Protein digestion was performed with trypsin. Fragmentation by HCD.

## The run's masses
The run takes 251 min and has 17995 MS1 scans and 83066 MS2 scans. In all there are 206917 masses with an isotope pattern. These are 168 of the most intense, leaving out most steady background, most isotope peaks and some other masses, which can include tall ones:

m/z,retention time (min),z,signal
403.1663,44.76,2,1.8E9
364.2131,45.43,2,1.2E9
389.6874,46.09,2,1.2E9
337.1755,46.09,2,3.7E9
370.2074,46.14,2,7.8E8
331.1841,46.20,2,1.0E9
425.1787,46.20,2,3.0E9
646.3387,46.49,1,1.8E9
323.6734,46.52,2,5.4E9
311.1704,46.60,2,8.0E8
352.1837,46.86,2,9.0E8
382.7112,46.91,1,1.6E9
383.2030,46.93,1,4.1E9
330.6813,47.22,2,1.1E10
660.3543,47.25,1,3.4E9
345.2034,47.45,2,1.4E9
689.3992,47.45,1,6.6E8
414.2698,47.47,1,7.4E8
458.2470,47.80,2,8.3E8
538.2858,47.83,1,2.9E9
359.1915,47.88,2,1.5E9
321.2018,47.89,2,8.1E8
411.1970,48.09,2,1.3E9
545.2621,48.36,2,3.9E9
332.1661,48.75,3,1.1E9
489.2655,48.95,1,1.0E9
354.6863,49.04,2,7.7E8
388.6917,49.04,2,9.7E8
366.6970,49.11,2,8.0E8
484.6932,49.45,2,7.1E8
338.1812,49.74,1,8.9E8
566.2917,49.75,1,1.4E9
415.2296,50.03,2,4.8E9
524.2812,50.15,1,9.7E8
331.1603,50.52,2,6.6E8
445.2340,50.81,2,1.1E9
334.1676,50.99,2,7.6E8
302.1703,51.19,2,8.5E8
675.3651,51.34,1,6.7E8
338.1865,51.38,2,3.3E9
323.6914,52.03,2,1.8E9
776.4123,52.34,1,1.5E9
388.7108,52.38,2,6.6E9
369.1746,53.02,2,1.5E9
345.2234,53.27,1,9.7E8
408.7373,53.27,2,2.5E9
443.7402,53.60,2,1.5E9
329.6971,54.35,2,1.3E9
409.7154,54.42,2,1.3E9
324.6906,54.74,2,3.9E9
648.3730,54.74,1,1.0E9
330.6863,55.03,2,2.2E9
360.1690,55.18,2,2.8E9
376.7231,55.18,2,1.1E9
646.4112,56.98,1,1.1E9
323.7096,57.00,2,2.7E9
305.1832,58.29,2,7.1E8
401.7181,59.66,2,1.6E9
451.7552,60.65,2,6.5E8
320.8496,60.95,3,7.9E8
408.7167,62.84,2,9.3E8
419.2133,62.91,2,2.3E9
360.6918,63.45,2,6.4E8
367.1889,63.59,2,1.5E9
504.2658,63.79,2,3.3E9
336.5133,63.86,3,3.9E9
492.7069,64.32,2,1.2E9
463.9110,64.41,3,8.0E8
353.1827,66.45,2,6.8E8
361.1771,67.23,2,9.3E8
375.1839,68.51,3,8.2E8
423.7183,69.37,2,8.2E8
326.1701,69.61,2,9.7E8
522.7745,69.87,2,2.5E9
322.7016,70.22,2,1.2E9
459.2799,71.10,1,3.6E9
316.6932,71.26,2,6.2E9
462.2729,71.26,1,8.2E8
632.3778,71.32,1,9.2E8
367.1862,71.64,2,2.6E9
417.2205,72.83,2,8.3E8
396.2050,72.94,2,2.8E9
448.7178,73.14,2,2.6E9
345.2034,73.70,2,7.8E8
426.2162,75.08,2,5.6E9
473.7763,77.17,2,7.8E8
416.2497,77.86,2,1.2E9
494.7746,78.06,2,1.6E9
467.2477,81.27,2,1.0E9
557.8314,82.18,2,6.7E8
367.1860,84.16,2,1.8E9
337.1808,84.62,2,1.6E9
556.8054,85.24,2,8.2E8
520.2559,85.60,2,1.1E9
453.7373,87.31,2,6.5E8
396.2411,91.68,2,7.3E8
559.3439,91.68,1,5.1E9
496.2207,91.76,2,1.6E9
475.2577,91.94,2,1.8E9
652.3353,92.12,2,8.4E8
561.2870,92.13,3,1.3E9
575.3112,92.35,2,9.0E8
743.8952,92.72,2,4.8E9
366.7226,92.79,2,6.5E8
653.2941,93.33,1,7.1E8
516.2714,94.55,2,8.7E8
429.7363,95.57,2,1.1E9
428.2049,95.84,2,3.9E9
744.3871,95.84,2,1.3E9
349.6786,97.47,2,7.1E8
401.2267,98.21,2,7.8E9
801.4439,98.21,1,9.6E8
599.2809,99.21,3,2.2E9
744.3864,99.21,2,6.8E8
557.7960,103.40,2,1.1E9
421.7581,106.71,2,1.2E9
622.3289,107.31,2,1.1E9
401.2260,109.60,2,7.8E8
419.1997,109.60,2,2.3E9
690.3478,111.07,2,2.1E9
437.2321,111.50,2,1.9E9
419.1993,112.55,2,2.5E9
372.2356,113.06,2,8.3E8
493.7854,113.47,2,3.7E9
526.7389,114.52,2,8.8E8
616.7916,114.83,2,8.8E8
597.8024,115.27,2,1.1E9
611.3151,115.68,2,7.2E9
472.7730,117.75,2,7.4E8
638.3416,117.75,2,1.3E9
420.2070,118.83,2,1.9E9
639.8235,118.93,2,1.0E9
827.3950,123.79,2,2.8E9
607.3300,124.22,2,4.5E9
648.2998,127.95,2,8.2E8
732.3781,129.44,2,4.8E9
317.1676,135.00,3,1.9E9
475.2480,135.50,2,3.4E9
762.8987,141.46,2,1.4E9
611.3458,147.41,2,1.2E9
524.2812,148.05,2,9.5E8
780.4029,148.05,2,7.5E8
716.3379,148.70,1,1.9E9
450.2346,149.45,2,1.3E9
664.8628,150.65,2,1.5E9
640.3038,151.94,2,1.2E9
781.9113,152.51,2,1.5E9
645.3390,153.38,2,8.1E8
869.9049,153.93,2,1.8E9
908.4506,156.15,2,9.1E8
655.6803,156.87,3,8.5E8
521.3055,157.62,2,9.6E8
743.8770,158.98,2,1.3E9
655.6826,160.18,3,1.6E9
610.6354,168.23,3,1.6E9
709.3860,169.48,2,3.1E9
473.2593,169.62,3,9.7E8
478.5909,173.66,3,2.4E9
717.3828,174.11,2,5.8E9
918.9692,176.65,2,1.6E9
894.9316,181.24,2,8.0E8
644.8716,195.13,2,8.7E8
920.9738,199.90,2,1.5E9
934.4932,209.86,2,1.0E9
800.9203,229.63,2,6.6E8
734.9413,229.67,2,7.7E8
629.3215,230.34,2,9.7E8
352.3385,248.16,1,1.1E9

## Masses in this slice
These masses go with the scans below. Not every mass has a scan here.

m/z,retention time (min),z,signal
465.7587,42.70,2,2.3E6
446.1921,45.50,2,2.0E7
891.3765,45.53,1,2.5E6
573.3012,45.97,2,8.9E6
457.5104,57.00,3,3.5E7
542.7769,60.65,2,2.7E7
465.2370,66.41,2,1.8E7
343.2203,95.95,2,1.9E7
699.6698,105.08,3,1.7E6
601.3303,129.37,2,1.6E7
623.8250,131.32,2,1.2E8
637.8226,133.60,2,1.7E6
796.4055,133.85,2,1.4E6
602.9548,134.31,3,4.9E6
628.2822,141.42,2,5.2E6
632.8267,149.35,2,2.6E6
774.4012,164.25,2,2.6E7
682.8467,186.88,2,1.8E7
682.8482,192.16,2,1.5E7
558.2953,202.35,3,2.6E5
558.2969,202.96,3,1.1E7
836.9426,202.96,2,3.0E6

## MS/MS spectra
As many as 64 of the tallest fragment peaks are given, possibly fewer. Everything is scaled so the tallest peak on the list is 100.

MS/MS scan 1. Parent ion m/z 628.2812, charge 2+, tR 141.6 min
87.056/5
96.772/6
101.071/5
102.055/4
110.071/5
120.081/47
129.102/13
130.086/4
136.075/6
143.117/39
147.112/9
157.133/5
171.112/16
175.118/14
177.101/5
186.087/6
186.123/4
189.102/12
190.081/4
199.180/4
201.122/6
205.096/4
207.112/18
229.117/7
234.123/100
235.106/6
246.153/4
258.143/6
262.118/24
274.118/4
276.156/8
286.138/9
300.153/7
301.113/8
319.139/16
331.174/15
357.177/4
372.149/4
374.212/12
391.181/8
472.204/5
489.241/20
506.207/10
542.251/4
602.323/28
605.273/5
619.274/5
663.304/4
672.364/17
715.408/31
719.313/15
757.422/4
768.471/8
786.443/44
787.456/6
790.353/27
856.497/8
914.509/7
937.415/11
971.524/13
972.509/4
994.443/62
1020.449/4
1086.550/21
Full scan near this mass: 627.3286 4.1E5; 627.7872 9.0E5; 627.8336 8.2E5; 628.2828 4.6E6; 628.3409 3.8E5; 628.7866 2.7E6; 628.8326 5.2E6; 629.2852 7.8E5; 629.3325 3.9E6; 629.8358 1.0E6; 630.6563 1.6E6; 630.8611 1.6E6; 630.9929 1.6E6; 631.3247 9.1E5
Top hit: (cam)-GFGFANVDDEK, 0.65
Peak assignments:
mz,ion
87.056,a1
102.055,E immonium
120.081,F immonium
129.102,y1-H2O
130.086,y1-NH3
147.112,y1
177.101,internal FG-CO
186.087,internal AN
205.096,internal FG
234.123,a2
258.143,y2-H2O
262.118,b2
276.156,y2
319.139,b3
391.181,y3
506.207,y4
605.273,y5
619.274,prec-H2O++
719.313,y6
790.353,y7
937.415,y8
994.443,y9

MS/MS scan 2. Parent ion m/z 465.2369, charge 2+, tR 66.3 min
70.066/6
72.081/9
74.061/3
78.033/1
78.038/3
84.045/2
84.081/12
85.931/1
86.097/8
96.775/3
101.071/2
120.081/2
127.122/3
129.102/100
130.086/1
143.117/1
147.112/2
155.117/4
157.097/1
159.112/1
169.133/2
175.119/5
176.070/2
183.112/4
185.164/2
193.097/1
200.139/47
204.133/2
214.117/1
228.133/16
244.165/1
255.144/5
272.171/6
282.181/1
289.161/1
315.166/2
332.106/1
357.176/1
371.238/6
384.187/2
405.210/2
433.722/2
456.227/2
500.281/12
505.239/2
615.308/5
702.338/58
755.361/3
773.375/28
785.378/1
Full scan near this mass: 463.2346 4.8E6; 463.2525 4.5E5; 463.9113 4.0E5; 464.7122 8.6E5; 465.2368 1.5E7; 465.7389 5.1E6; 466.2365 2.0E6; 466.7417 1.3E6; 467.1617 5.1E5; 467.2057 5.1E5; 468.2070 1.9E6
Top hit: (cam)-VASDVEPR, 0.85
Peak assignments:
mz,ion
70.066,P immonium
72.081,V immonium
84.045,E-H2O immonium
129.102,a1
157.097,b1
175.119,y1
200.139,a2
228.133,b2
255.144,y2-NH3
272.171,y2
315.166,b3
384.187,y3-NH3
456.227,prec-H2O++
500.281,y4
615.308,y5
702.338,y6
755.361,b7
773.375,y7

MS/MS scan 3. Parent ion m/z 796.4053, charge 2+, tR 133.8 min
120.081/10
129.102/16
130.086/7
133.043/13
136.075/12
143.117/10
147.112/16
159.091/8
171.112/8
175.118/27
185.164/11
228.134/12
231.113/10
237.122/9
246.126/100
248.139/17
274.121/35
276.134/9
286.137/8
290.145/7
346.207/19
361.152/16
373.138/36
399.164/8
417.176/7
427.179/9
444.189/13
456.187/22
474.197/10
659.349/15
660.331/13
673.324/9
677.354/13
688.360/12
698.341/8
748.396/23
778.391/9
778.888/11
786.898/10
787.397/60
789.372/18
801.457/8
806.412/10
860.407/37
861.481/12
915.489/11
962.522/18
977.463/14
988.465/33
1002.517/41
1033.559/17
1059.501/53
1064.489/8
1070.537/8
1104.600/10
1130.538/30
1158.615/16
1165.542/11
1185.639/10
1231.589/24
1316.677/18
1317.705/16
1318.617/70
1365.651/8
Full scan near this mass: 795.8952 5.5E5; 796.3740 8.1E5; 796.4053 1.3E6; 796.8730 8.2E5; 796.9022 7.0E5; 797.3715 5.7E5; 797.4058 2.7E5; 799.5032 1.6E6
Top hit: QFGTGVSNLNEVAQK, 0.99
Peak assignments:
mz,ion
120.081,F immonium
129.102,y1-H2O
130.086,y1-NH3
147.112,y1
248.139,a2
276.134,b2
346.207,y3
417.176,b4-NH3
474.197,b5-NH3
688.360,y6
787.397,prec-H2O++
915.489,y8
1002.517,y9
1158.615,y11
1316.677,y13

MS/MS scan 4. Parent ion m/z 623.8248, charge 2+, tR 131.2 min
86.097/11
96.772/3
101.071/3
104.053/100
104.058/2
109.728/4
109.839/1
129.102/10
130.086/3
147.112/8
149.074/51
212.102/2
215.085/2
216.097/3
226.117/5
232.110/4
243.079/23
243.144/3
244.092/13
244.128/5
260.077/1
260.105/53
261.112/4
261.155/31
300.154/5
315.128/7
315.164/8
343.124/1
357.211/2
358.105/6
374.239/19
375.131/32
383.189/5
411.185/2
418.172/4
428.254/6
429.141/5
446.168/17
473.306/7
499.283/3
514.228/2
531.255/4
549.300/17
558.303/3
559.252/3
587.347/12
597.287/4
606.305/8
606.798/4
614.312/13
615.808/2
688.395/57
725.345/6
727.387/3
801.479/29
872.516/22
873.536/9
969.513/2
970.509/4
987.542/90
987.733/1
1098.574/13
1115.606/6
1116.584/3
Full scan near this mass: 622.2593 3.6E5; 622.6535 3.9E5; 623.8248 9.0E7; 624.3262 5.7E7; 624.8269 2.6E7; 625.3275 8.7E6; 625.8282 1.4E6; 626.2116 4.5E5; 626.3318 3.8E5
Top hit: MQDAITNVINK, 0.99
Peak assignments:
mz,ion
86.097,L/I immonium
101.071,Q immonium
104.053,M immonium
129.102,y1-H2O
130.086,y1-NH3
147.112,y1
216.097,internal TN
232.110,a2
243.079,b2-NH3
243.144,y2-H2O
244.092,internal QD
244.128,y2-NH3
260.105,b2
261.155,y2
300.154,internal DAI
315.128,internal QDA
315.164,internal TNV
357.211,y3-NH3
358.105,b3-NH3
374.239,y3
375.131,b3
418.172,a4
429.141,b4-NH3
446.168,b4
473.306,y4
531.255,a5
549.300,y10-H2O++
558.303,y10++
559.252,b5
587.347,y5
688.395,y6
801.479,y7
872.516,y8
970.509,y9-NH3
987.542,y9
1098.574,y10-NH3
1115.606,y10

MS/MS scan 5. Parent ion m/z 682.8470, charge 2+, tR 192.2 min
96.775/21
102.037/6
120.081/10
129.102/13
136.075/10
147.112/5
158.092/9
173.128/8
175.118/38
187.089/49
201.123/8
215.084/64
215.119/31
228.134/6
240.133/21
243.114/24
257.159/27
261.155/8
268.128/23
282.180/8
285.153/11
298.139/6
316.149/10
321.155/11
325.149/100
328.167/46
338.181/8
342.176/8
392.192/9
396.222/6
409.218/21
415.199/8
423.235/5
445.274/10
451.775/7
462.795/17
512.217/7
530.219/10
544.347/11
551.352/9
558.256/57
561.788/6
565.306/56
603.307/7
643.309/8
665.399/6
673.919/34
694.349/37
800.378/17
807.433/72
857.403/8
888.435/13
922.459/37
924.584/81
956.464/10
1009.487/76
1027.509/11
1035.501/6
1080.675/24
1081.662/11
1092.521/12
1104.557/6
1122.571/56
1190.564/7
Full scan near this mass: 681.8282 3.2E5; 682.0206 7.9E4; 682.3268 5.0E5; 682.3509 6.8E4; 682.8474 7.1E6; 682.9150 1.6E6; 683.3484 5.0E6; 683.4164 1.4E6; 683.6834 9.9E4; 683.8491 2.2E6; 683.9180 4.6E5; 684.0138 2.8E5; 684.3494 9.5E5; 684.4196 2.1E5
Top hit: no reliable match

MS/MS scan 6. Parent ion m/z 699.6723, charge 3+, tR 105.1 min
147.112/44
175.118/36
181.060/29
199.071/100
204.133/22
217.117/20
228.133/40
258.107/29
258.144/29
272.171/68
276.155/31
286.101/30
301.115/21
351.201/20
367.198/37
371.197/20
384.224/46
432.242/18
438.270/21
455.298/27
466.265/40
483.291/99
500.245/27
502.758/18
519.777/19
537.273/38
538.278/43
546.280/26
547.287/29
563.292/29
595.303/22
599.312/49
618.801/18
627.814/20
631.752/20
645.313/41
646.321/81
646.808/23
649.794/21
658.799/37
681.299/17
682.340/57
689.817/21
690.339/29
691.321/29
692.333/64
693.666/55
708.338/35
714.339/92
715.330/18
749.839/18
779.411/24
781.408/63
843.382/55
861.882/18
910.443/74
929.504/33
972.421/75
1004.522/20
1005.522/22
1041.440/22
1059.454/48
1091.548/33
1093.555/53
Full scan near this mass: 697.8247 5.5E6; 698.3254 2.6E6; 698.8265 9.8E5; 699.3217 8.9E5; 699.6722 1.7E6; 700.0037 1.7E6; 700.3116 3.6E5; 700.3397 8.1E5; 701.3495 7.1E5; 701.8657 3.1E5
Top hit: RVDEVN(deam)EESKEVSYGVEK, 0.99
Peak assignments:
mz,ion
147.112,y1
258.144,y2-H2O
276.155,y2
371.197,b3
432.242,y4
500.245,b4
519.777,y9++
563.292,y10++
595.303,y5
599.312,b5
618.801,y11-H2O++
627.814,y11++
649.794,b11-H2O++
658.799,b11++
682.340,y6
692.333,y12++
693.666,prec-H2O+++
708.338,b12++
714.339,b6
749.839,y13++
781.408,y7
843.382,b7
861.882,b15++
910.443,y8
972.421,b8
1041.440,b9-H2O
1059.454,b9

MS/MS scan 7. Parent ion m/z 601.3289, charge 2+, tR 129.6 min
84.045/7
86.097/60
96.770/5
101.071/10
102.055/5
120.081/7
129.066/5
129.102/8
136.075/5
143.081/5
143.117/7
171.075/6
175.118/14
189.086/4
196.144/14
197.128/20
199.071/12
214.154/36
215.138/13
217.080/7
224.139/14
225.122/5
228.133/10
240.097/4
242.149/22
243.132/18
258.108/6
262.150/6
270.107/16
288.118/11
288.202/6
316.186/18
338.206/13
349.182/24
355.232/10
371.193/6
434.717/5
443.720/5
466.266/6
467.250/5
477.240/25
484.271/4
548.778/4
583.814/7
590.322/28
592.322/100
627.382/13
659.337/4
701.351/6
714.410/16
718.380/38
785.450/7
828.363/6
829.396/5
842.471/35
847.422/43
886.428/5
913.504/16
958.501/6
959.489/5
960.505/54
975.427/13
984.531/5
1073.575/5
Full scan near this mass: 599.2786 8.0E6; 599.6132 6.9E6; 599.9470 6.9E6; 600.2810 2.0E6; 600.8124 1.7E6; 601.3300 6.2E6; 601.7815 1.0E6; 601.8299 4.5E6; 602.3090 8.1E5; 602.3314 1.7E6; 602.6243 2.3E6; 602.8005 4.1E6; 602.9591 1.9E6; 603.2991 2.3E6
Top hit: QLK(glut)QEGKTR, 0.90
Peak assignments:
mz,ion
84.045,E-H2O immonium
86.097,L/I immonium
101.071,a1
102.055,E immonium
175.118,y1
214.154,a2
224.139,b2-H2O
225.122,b2-NH3
240.097,internal QE-H2O
242.149,b2
258.108,internal QE
371.193,b5++
466.266,b3-H2O
467.250,b3-NH3
484.271,b3
590.322,y5
592.322,prec-H2O++
701.351,y6-NH3
718.380,y6
960.505,y7

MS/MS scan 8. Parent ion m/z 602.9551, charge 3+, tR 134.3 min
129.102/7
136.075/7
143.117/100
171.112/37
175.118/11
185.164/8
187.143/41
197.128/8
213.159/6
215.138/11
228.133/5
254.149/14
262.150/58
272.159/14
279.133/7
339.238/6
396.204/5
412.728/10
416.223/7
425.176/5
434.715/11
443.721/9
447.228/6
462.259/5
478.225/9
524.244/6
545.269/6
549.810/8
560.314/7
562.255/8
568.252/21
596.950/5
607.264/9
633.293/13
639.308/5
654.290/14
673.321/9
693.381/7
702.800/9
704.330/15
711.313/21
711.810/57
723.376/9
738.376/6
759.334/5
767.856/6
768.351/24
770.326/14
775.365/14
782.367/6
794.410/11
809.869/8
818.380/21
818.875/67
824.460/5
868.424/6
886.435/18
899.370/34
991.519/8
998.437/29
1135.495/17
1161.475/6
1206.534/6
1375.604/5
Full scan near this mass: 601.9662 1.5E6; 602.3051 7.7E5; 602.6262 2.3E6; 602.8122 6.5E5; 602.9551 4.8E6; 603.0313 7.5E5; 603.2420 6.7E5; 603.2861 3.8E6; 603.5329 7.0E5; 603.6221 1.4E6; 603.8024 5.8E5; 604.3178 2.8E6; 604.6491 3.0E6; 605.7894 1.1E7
Top hit: GITIS(fo)TAHVEYESESR, 0.80; GITINTAHVEYETDSR isolated at M+1, 0.05
The fragments do not clearly separate these candidates.
Peak assignments (best match):
mz,ion
136.075,Y immonium
143.117,a2
171.112,b2
175.118,y1
187.143,internal IT-CO
197.128,internal IT-H2O
215.138,internal IT
254.149,b3-H2O
262.150,y2
272.159,b3
396.204,b8-H2O++
425.176,internal S(fo)TAH
478.225,y4
568.252,y9++
596.950,prec-H2O+++
607.264,y5
654.290,y11++
702.800,y12-H2O++
711.810,y12++
768.351,y13++
770.326,y6
809.869,y14-H2O++
818.875,y14++
899.370,y7
998.437,y8
1135.495,y9
1206.534,y10

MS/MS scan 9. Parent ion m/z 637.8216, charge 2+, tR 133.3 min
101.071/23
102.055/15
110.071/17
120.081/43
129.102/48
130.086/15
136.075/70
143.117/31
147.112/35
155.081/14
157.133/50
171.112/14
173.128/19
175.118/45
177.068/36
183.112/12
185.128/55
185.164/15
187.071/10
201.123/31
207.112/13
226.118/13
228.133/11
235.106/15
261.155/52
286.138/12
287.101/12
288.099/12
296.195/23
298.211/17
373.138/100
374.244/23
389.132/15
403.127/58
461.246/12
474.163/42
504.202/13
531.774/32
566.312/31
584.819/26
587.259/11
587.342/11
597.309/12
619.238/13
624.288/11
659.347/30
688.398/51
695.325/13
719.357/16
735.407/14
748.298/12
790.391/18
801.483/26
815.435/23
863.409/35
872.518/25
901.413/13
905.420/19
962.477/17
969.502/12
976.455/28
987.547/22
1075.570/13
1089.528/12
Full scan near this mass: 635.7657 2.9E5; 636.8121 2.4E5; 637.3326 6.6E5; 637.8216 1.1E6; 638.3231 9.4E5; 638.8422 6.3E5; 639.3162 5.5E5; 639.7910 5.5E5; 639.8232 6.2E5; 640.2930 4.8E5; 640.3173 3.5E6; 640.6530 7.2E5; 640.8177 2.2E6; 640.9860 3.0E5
Against scan 4, this peptide measures about 27.99 Da heavier. Recurring here: that scan's y1, y2, y3, y5, y6, y7, y8 and y9. Shifted by that mass: scan 4's b2 to 288.099, b3 to 403.127, b4 to 474.163.
Top hit: (fo)-MQDAITNVINK, 0.90
Peak assignments:
mz,ion
101.071,Q immonium
129.102,y1-H2O
130.086,y1-NH3
147.112,y1
261.155,y2
288.099,b2
374.244,y3
403.127,b3
474.163,b4
587.342,y5
688.398,y6
801.483,y7
872.518,y8
901.413,b8
987.547,y9

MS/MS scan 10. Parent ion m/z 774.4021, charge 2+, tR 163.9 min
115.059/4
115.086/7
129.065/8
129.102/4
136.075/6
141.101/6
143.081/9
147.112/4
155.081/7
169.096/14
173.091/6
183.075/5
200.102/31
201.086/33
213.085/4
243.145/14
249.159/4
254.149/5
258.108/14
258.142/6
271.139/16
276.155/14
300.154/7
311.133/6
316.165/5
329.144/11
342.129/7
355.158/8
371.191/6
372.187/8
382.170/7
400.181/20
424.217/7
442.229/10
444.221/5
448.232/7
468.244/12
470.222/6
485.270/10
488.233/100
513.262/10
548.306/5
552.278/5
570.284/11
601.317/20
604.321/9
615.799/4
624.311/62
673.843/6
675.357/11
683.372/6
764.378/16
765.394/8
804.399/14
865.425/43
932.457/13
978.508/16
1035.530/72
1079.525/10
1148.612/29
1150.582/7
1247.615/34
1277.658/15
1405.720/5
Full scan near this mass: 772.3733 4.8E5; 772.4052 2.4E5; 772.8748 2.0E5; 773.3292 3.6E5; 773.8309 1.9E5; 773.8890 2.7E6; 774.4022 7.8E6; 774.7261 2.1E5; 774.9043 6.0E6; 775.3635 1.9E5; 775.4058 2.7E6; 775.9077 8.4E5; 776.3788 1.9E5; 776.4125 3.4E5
Top hit: none found

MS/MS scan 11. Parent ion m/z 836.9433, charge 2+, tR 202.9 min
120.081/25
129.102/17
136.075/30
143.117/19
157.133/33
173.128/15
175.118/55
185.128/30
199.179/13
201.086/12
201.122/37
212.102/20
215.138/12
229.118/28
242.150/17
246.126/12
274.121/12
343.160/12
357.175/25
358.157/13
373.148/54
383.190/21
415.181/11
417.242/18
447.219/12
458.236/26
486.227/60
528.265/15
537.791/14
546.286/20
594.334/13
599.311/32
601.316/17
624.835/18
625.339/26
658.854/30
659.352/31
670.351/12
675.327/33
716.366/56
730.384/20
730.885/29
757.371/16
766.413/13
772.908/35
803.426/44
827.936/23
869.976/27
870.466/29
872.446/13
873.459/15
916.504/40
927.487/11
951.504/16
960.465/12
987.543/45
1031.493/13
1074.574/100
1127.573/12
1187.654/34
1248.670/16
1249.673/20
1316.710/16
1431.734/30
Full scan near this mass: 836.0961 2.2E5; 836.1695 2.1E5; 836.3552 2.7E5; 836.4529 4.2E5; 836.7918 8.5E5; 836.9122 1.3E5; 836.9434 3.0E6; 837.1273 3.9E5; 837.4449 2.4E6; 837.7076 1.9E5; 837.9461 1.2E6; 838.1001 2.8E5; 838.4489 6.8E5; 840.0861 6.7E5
Top hit: GAIDQ(deam)LSALKEEIER, 0.99
Peak assignments:
mz,ion
157.133,internal AI-CO
173.128,internal LS-CO
175.118,y1
185.128,internal AI
201.122,internal LS
229.118,internal ID
242.150,b3
357.175,b4
358.157,internal IDQ(deam)
417.242,y3
537.791,y9++
546.286,y4
594.334,y10++
658.854,y11++
659.352,y11++ M+1
675.327,y5
716.366,y12++
757.371,b8
772.908,y13++
803.426,y6
827.936,prec-H2O++
870.466,b9
916.504,y7
987.543,y8
1074.574,y9
1187.654,y10
1316.710,y11
1431.734,y12

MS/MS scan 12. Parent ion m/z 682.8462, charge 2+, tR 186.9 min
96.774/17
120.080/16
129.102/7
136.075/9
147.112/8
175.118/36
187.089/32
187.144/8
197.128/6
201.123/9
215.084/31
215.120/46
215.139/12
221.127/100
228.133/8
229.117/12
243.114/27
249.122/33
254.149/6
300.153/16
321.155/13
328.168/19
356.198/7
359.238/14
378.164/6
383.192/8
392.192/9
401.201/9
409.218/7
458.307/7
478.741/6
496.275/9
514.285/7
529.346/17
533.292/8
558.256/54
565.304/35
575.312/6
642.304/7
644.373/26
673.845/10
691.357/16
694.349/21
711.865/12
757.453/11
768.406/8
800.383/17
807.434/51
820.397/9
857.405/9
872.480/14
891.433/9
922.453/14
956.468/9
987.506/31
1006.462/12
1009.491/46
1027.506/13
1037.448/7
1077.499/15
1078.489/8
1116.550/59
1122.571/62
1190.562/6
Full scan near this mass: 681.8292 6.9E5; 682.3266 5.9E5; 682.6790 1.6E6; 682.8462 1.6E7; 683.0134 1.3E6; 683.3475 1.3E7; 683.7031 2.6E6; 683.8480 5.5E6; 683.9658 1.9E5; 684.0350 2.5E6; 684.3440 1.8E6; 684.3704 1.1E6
Top hit: unidentified

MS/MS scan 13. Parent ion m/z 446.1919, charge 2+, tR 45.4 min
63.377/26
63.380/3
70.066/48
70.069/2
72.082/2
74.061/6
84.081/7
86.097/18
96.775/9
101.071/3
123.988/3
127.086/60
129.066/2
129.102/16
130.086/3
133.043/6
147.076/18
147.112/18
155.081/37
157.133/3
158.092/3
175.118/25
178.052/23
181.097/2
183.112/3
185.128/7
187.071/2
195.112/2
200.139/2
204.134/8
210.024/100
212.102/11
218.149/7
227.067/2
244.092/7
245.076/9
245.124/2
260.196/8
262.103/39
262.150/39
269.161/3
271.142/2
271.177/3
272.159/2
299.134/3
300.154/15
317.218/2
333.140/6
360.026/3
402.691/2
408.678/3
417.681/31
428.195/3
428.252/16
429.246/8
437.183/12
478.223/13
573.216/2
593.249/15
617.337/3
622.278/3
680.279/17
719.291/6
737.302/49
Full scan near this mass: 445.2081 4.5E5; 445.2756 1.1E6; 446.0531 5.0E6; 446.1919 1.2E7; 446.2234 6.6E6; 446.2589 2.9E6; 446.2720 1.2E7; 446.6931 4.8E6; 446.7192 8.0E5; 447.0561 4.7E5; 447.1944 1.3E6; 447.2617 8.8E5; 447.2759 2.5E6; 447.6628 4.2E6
Top hit: GPGSDTDSR, 0.99
Peak assignments:
mz,ion
70.066,P immonium
74.061,T immonium
127.086,a2
155.081,b2
158.092,y1-NH3
175.118,y1
212.102,b3
245.124,y2-NH3
262.150,y2
299.134,b4
408.678,y8-H2O++
417.681,y8++
437.183,prec-H2O++
478.223,y4
573.216,internal PGSDTD
593.249,y5
680.279,y6
719.291,y7-H2O
737.302,y7

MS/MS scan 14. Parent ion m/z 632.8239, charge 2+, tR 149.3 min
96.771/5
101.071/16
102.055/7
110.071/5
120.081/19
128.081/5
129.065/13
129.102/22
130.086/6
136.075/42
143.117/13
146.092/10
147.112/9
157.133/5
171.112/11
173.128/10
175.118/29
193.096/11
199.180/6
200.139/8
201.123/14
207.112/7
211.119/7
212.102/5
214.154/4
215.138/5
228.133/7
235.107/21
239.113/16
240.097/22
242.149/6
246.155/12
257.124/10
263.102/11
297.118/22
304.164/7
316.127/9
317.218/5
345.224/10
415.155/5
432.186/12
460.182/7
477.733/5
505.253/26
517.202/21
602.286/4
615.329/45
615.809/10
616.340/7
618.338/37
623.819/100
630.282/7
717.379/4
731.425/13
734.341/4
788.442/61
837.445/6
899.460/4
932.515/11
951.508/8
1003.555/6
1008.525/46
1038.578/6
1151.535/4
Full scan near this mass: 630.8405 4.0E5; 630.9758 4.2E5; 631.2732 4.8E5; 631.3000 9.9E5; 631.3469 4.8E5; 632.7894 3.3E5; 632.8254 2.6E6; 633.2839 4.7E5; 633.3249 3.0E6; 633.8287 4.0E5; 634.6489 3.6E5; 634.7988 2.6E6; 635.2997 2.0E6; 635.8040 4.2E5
Top hit: QQGYGLLC(cam)VAR, 0.99
Peak assignments:
mz,ion
101.071,a1
136.075,Y immonium
143.117,internal GL-CO
171.112,internal GL
175.118,y1
239.113,b2-H2O
240.097,b2-NH3
246.155,y2
257.124,b2
297.118,b3-NH3
345.224,y3
460.182,b4-NH3
505.253,y4
517.202,b5-NH3
618.338,y5
623.819,prec-H2O++
630.282,b6-NH3
731.425,y6
788.442,y7
951.508,y8
1008.525,y9

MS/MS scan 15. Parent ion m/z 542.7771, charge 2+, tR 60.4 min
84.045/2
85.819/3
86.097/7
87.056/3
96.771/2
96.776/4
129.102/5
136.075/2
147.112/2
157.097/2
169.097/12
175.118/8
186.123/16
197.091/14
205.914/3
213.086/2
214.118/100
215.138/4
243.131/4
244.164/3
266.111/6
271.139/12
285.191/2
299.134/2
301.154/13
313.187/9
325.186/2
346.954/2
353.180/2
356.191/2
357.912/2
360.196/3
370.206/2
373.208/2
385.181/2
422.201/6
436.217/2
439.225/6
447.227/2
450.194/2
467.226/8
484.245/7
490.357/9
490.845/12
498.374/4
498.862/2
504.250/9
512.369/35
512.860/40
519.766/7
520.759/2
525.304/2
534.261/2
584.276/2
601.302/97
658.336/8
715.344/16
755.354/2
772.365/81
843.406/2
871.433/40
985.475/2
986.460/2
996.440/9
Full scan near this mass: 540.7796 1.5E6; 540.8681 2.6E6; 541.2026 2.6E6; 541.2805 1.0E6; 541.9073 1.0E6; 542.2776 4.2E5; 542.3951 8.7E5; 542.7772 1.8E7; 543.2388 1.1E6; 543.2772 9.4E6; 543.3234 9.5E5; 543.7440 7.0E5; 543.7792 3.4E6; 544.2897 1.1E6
Top hit: VNVGNPGSGQR, 0.99
Peak assignments:
mz,ion
84.045,Q-NH3 immonium
87.056,N immonium
129.102,internal VG-CO
157.097,internal VG
175.118,y1
186.123,a2
197.091,b2-NH3
214.118,b2
271.139,internal NVG
285.191,a3
299.134,internal PGSG
301.154,y6++
313.187,b3
353.180,b4-NH3
360.196,y3
370.206,b4
385.181,internal NVGN
436.217,y9++
447.227,y4
467.226,b5-NH3
484.245,b5
504.250,y5
534.261,prec-NH3++
584.276,y6-NH3
601.302,y6
715.344,y7
772.365,y8
871.433,y9
985.475,y10

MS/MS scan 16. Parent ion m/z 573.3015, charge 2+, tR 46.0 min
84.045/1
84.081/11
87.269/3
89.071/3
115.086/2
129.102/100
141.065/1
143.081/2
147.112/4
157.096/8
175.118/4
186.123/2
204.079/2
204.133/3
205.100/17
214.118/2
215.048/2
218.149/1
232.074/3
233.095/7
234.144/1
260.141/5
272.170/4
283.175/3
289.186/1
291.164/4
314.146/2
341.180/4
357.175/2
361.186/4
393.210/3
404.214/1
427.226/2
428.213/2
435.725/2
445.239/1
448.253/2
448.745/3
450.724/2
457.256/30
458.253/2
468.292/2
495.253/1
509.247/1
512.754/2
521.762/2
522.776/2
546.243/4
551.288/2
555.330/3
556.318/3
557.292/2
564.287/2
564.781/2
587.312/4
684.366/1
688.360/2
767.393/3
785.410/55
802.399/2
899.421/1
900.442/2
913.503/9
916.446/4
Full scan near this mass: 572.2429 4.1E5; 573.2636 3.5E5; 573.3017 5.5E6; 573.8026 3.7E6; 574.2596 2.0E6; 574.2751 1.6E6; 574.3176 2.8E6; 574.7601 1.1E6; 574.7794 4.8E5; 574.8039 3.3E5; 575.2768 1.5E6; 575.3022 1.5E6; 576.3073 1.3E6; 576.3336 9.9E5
Top hit: TMKPDPK(cam)GSK, 0.70
Peak assignments:
mz,ion
84.081,K-NH3 immonium
129.102,y1-H2O
147.112,y1
205.100,a2
233.095,b2
234.144,y2
260.141,internal MK
283.175,internal PK(cam)
291.164,y3
341.180,internal KPD
361.186,b3
393.210,y7++
427.226,internal PK(cam)GS
448.253,y8-H2O++
448.745,y8-NH3++
457.256,y8++
495.253,internal PDPK(cam)
522.776,y9++
564.781,prec-NH3++
688.360,y6
767.393,y7-H2O
785.410,y7
913.503,y8

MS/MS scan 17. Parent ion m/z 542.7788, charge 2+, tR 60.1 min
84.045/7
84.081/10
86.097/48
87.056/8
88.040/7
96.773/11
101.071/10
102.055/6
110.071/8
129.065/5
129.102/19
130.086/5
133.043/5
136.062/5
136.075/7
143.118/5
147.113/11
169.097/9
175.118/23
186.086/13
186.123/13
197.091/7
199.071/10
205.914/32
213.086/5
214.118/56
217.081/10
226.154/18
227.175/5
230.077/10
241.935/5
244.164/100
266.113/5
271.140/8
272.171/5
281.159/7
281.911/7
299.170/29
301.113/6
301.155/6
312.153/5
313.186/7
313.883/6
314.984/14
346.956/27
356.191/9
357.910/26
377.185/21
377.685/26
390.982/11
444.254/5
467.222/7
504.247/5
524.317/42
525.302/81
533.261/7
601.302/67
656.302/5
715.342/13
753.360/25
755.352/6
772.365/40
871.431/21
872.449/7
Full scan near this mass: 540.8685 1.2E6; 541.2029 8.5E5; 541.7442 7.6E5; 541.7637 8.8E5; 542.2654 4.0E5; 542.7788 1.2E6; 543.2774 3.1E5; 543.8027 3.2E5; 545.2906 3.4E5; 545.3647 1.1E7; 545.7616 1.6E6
Same precursor as scan 15 and at about the same time. The peaks in common include that scan's b3, y1, y5, y6, y6++, y7, y8 and y9.
Top hit: VNVGNPGSGQR, 0.99
Peak assignments:
mz,ion
84.045,Q-NH3 immonium
87.056,N immonium
101.071,Q immonium
175.118,y1
186.123,a2
197.091,b2-NH3
214.118,b2
271.140,internal NVG
301.155,y6++
313.186,b3
377.685,y8-H2O++
467.222,b5-NH3
504.247,y5
601.302,y6
715.342,y7
772.365,y8
871.431,y9

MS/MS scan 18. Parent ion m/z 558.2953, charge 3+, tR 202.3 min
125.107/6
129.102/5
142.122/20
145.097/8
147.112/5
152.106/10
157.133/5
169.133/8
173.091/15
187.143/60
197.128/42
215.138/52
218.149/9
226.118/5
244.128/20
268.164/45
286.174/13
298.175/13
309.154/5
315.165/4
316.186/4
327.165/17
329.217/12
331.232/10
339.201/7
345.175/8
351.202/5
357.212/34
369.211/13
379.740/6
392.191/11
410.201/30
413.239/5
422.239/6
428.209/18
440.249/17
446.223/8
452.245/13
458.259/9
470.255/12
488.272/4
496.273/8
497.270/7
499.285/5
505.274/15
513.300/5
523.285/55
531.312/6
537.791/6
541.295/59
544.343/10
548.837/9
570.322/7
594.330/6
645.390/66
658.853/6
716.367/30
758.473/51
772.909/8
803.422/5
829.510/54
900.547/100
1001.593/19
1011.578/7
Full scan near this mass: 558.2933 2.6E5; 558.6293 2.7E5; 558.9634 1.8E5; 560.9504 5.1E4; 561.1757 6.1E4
Same neutral mass as scan 11, at another charge. Recurring here: that scan's y6, y9++, y10++, y11++, y12++ and y13++.
Top hit: GAIDQ(deam)LSALKEEIER, 0.80
Peak assignments:
mz,ion
537.791,y9++
594.330,y10++
658.853,y11++
716.367,y12++
772.909,y13++
803.422,y6

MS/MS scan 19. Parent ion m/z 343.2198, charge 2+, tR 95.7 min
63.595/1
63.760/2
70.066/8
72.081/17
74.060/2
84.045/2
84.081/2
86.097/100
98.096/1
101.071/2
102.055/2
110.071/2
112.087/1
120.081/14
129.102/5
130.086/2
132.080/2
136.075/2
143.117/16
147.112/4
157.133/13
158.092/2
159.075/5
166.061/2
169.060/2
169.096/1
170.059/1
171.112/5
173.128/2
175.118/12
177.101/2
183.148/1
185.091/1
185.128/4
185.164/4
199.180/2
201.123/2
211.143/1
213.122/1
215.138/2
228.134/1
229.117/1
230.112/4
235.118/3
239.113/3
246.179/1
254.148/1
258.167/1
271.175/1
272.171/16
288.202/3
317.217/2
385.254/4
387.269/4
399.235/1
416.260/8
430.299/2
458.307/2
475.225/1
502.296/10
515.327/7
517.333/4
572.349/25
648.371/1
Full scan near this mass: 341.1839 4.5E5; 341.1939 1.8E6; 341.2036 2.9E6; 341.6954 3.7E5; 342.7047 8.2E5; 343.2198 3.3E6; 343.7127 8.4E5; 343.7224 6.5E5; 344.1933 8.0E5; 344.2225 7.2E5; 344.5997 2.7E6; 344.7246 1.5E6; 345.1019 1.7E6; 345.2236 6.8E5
Top hit: LGGAVLR, 0.90
Peak assignments:
mz,ion
72.081,V immonium
86.097,L/I immonium
112.087,R-NH3 immonium
143.117,a2
158.092,y1-NH3
171.112,b2
175.118,y1
228.134,b3
258.167,y5++
271.175,y2-NH3
288.202,y2
387.269,y3
458.307,y4
515.327,y5
572.349,y6

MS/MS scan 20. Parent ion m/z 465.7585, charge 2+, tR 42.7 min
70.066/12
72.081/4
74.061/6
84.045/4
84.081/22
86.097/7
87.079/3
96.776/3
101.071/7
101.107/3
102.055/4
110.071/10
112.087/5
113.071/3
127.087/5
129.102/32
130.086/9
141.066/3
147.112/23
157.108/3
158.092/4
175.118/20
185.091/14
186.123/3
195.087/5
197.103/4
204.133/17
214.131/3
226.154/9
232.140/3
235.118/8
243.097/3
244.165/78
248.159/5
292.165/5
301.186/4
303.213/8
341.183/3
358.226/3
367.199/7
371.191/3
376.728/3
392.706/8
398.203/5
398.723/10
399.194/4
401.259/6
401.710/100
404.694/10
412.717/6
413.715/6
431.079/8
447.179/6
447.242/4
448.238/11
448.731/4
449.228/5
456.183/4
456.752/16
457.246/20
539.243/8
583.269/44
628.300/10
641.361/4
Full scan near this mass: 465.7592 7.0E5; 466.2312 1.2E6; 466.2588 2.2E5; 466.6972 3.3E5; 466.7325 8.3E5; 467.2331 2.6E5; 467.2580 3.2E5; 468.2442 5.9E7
Top hit: GRVEADRK, 0.75
Peak assignments:
mz,ion
72.081,V immonium
84.045,E-H2O immonium
84.081,K-NH3 immonium
101.107,K immonium
102.055,E immonium
112.087,R-NH3 immonium
129.102,y1-H2O
130.086,y1-NH3
147.112,y1
197.103,b2-NH3
214.131,b2
303.213,y2
392.706,b7++
456.752,prec-H2O++
457.246,prec-NH3++
628.300,b6

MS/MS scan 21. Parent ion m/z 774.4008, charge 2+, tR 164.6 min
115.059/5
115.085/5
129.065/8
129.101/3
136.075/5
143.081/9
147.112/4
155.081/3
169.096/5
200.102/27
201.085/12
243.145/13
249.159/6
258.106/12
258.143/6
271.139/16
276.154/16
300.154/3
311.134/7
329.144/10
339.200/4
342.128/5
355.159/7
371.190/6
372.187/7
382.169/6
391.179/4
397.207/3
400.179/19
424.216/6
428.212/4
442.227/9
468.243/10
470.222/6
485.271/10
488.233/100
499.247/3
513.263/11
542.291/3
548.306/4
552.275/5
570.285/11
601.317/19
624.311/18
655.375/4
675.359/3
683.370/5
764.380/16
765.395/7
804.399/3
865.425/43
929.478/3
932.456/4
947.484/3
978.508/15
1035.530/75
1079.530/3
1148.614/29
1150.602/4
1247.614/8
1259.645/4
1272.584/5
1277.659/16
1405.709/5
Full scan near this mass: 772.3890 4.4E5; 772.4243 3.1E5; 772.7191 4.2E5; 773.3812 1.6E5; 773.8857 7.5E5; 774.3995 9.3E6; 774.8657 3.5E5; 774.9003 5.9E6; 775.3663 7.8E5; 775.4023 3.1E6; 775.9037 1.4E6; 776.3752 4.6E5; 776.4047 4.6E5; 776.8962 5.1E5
Top hit: no reliable match

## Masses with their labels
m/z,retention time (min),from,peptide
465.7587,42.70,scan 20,GRVEADRK (uncertain)
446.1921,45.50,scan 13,GPGSDTDSR
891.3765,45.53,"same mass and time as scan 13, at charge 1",GPGSDTDSR
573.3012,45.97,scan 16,TMKPDPK(cam)GSK (uncertain)
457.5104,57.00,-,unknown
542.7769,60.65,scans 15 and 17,VNVGNPGSGQR
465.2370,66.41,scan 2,(cam)-VASDVEPR
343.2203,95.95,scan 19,LGGAVLR
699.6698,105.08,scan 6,RVDEVN(deam)EESKEVSYGVEK
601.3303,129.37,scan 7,QLK(glut)QEGKTR
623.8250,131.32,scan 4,MQDAITNVINK
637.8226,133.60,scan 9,(fo)-MQDAITNVINK
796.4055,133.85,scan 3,QFGTGVSNLNEVAQK
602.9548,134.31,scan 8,GITIS(fo)TAHVEYESESR (uncertain)
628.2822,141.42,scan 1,(cam)-GFGFANVDDEK (uncertain)
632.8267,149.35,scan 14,QQGYGLLC(cam)VAR
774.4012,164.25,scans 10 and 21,unknown
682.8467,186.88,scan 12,unknown
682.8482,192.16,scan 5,unknown
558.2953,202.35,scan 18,GAIDQ(deam)LSALKEEIER (uncertain)
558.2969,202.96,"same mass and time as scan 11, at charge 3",GAIDQ(deam)LSALKEEIER
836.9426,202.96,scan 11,GAIDQ(deam)LSALKEEIER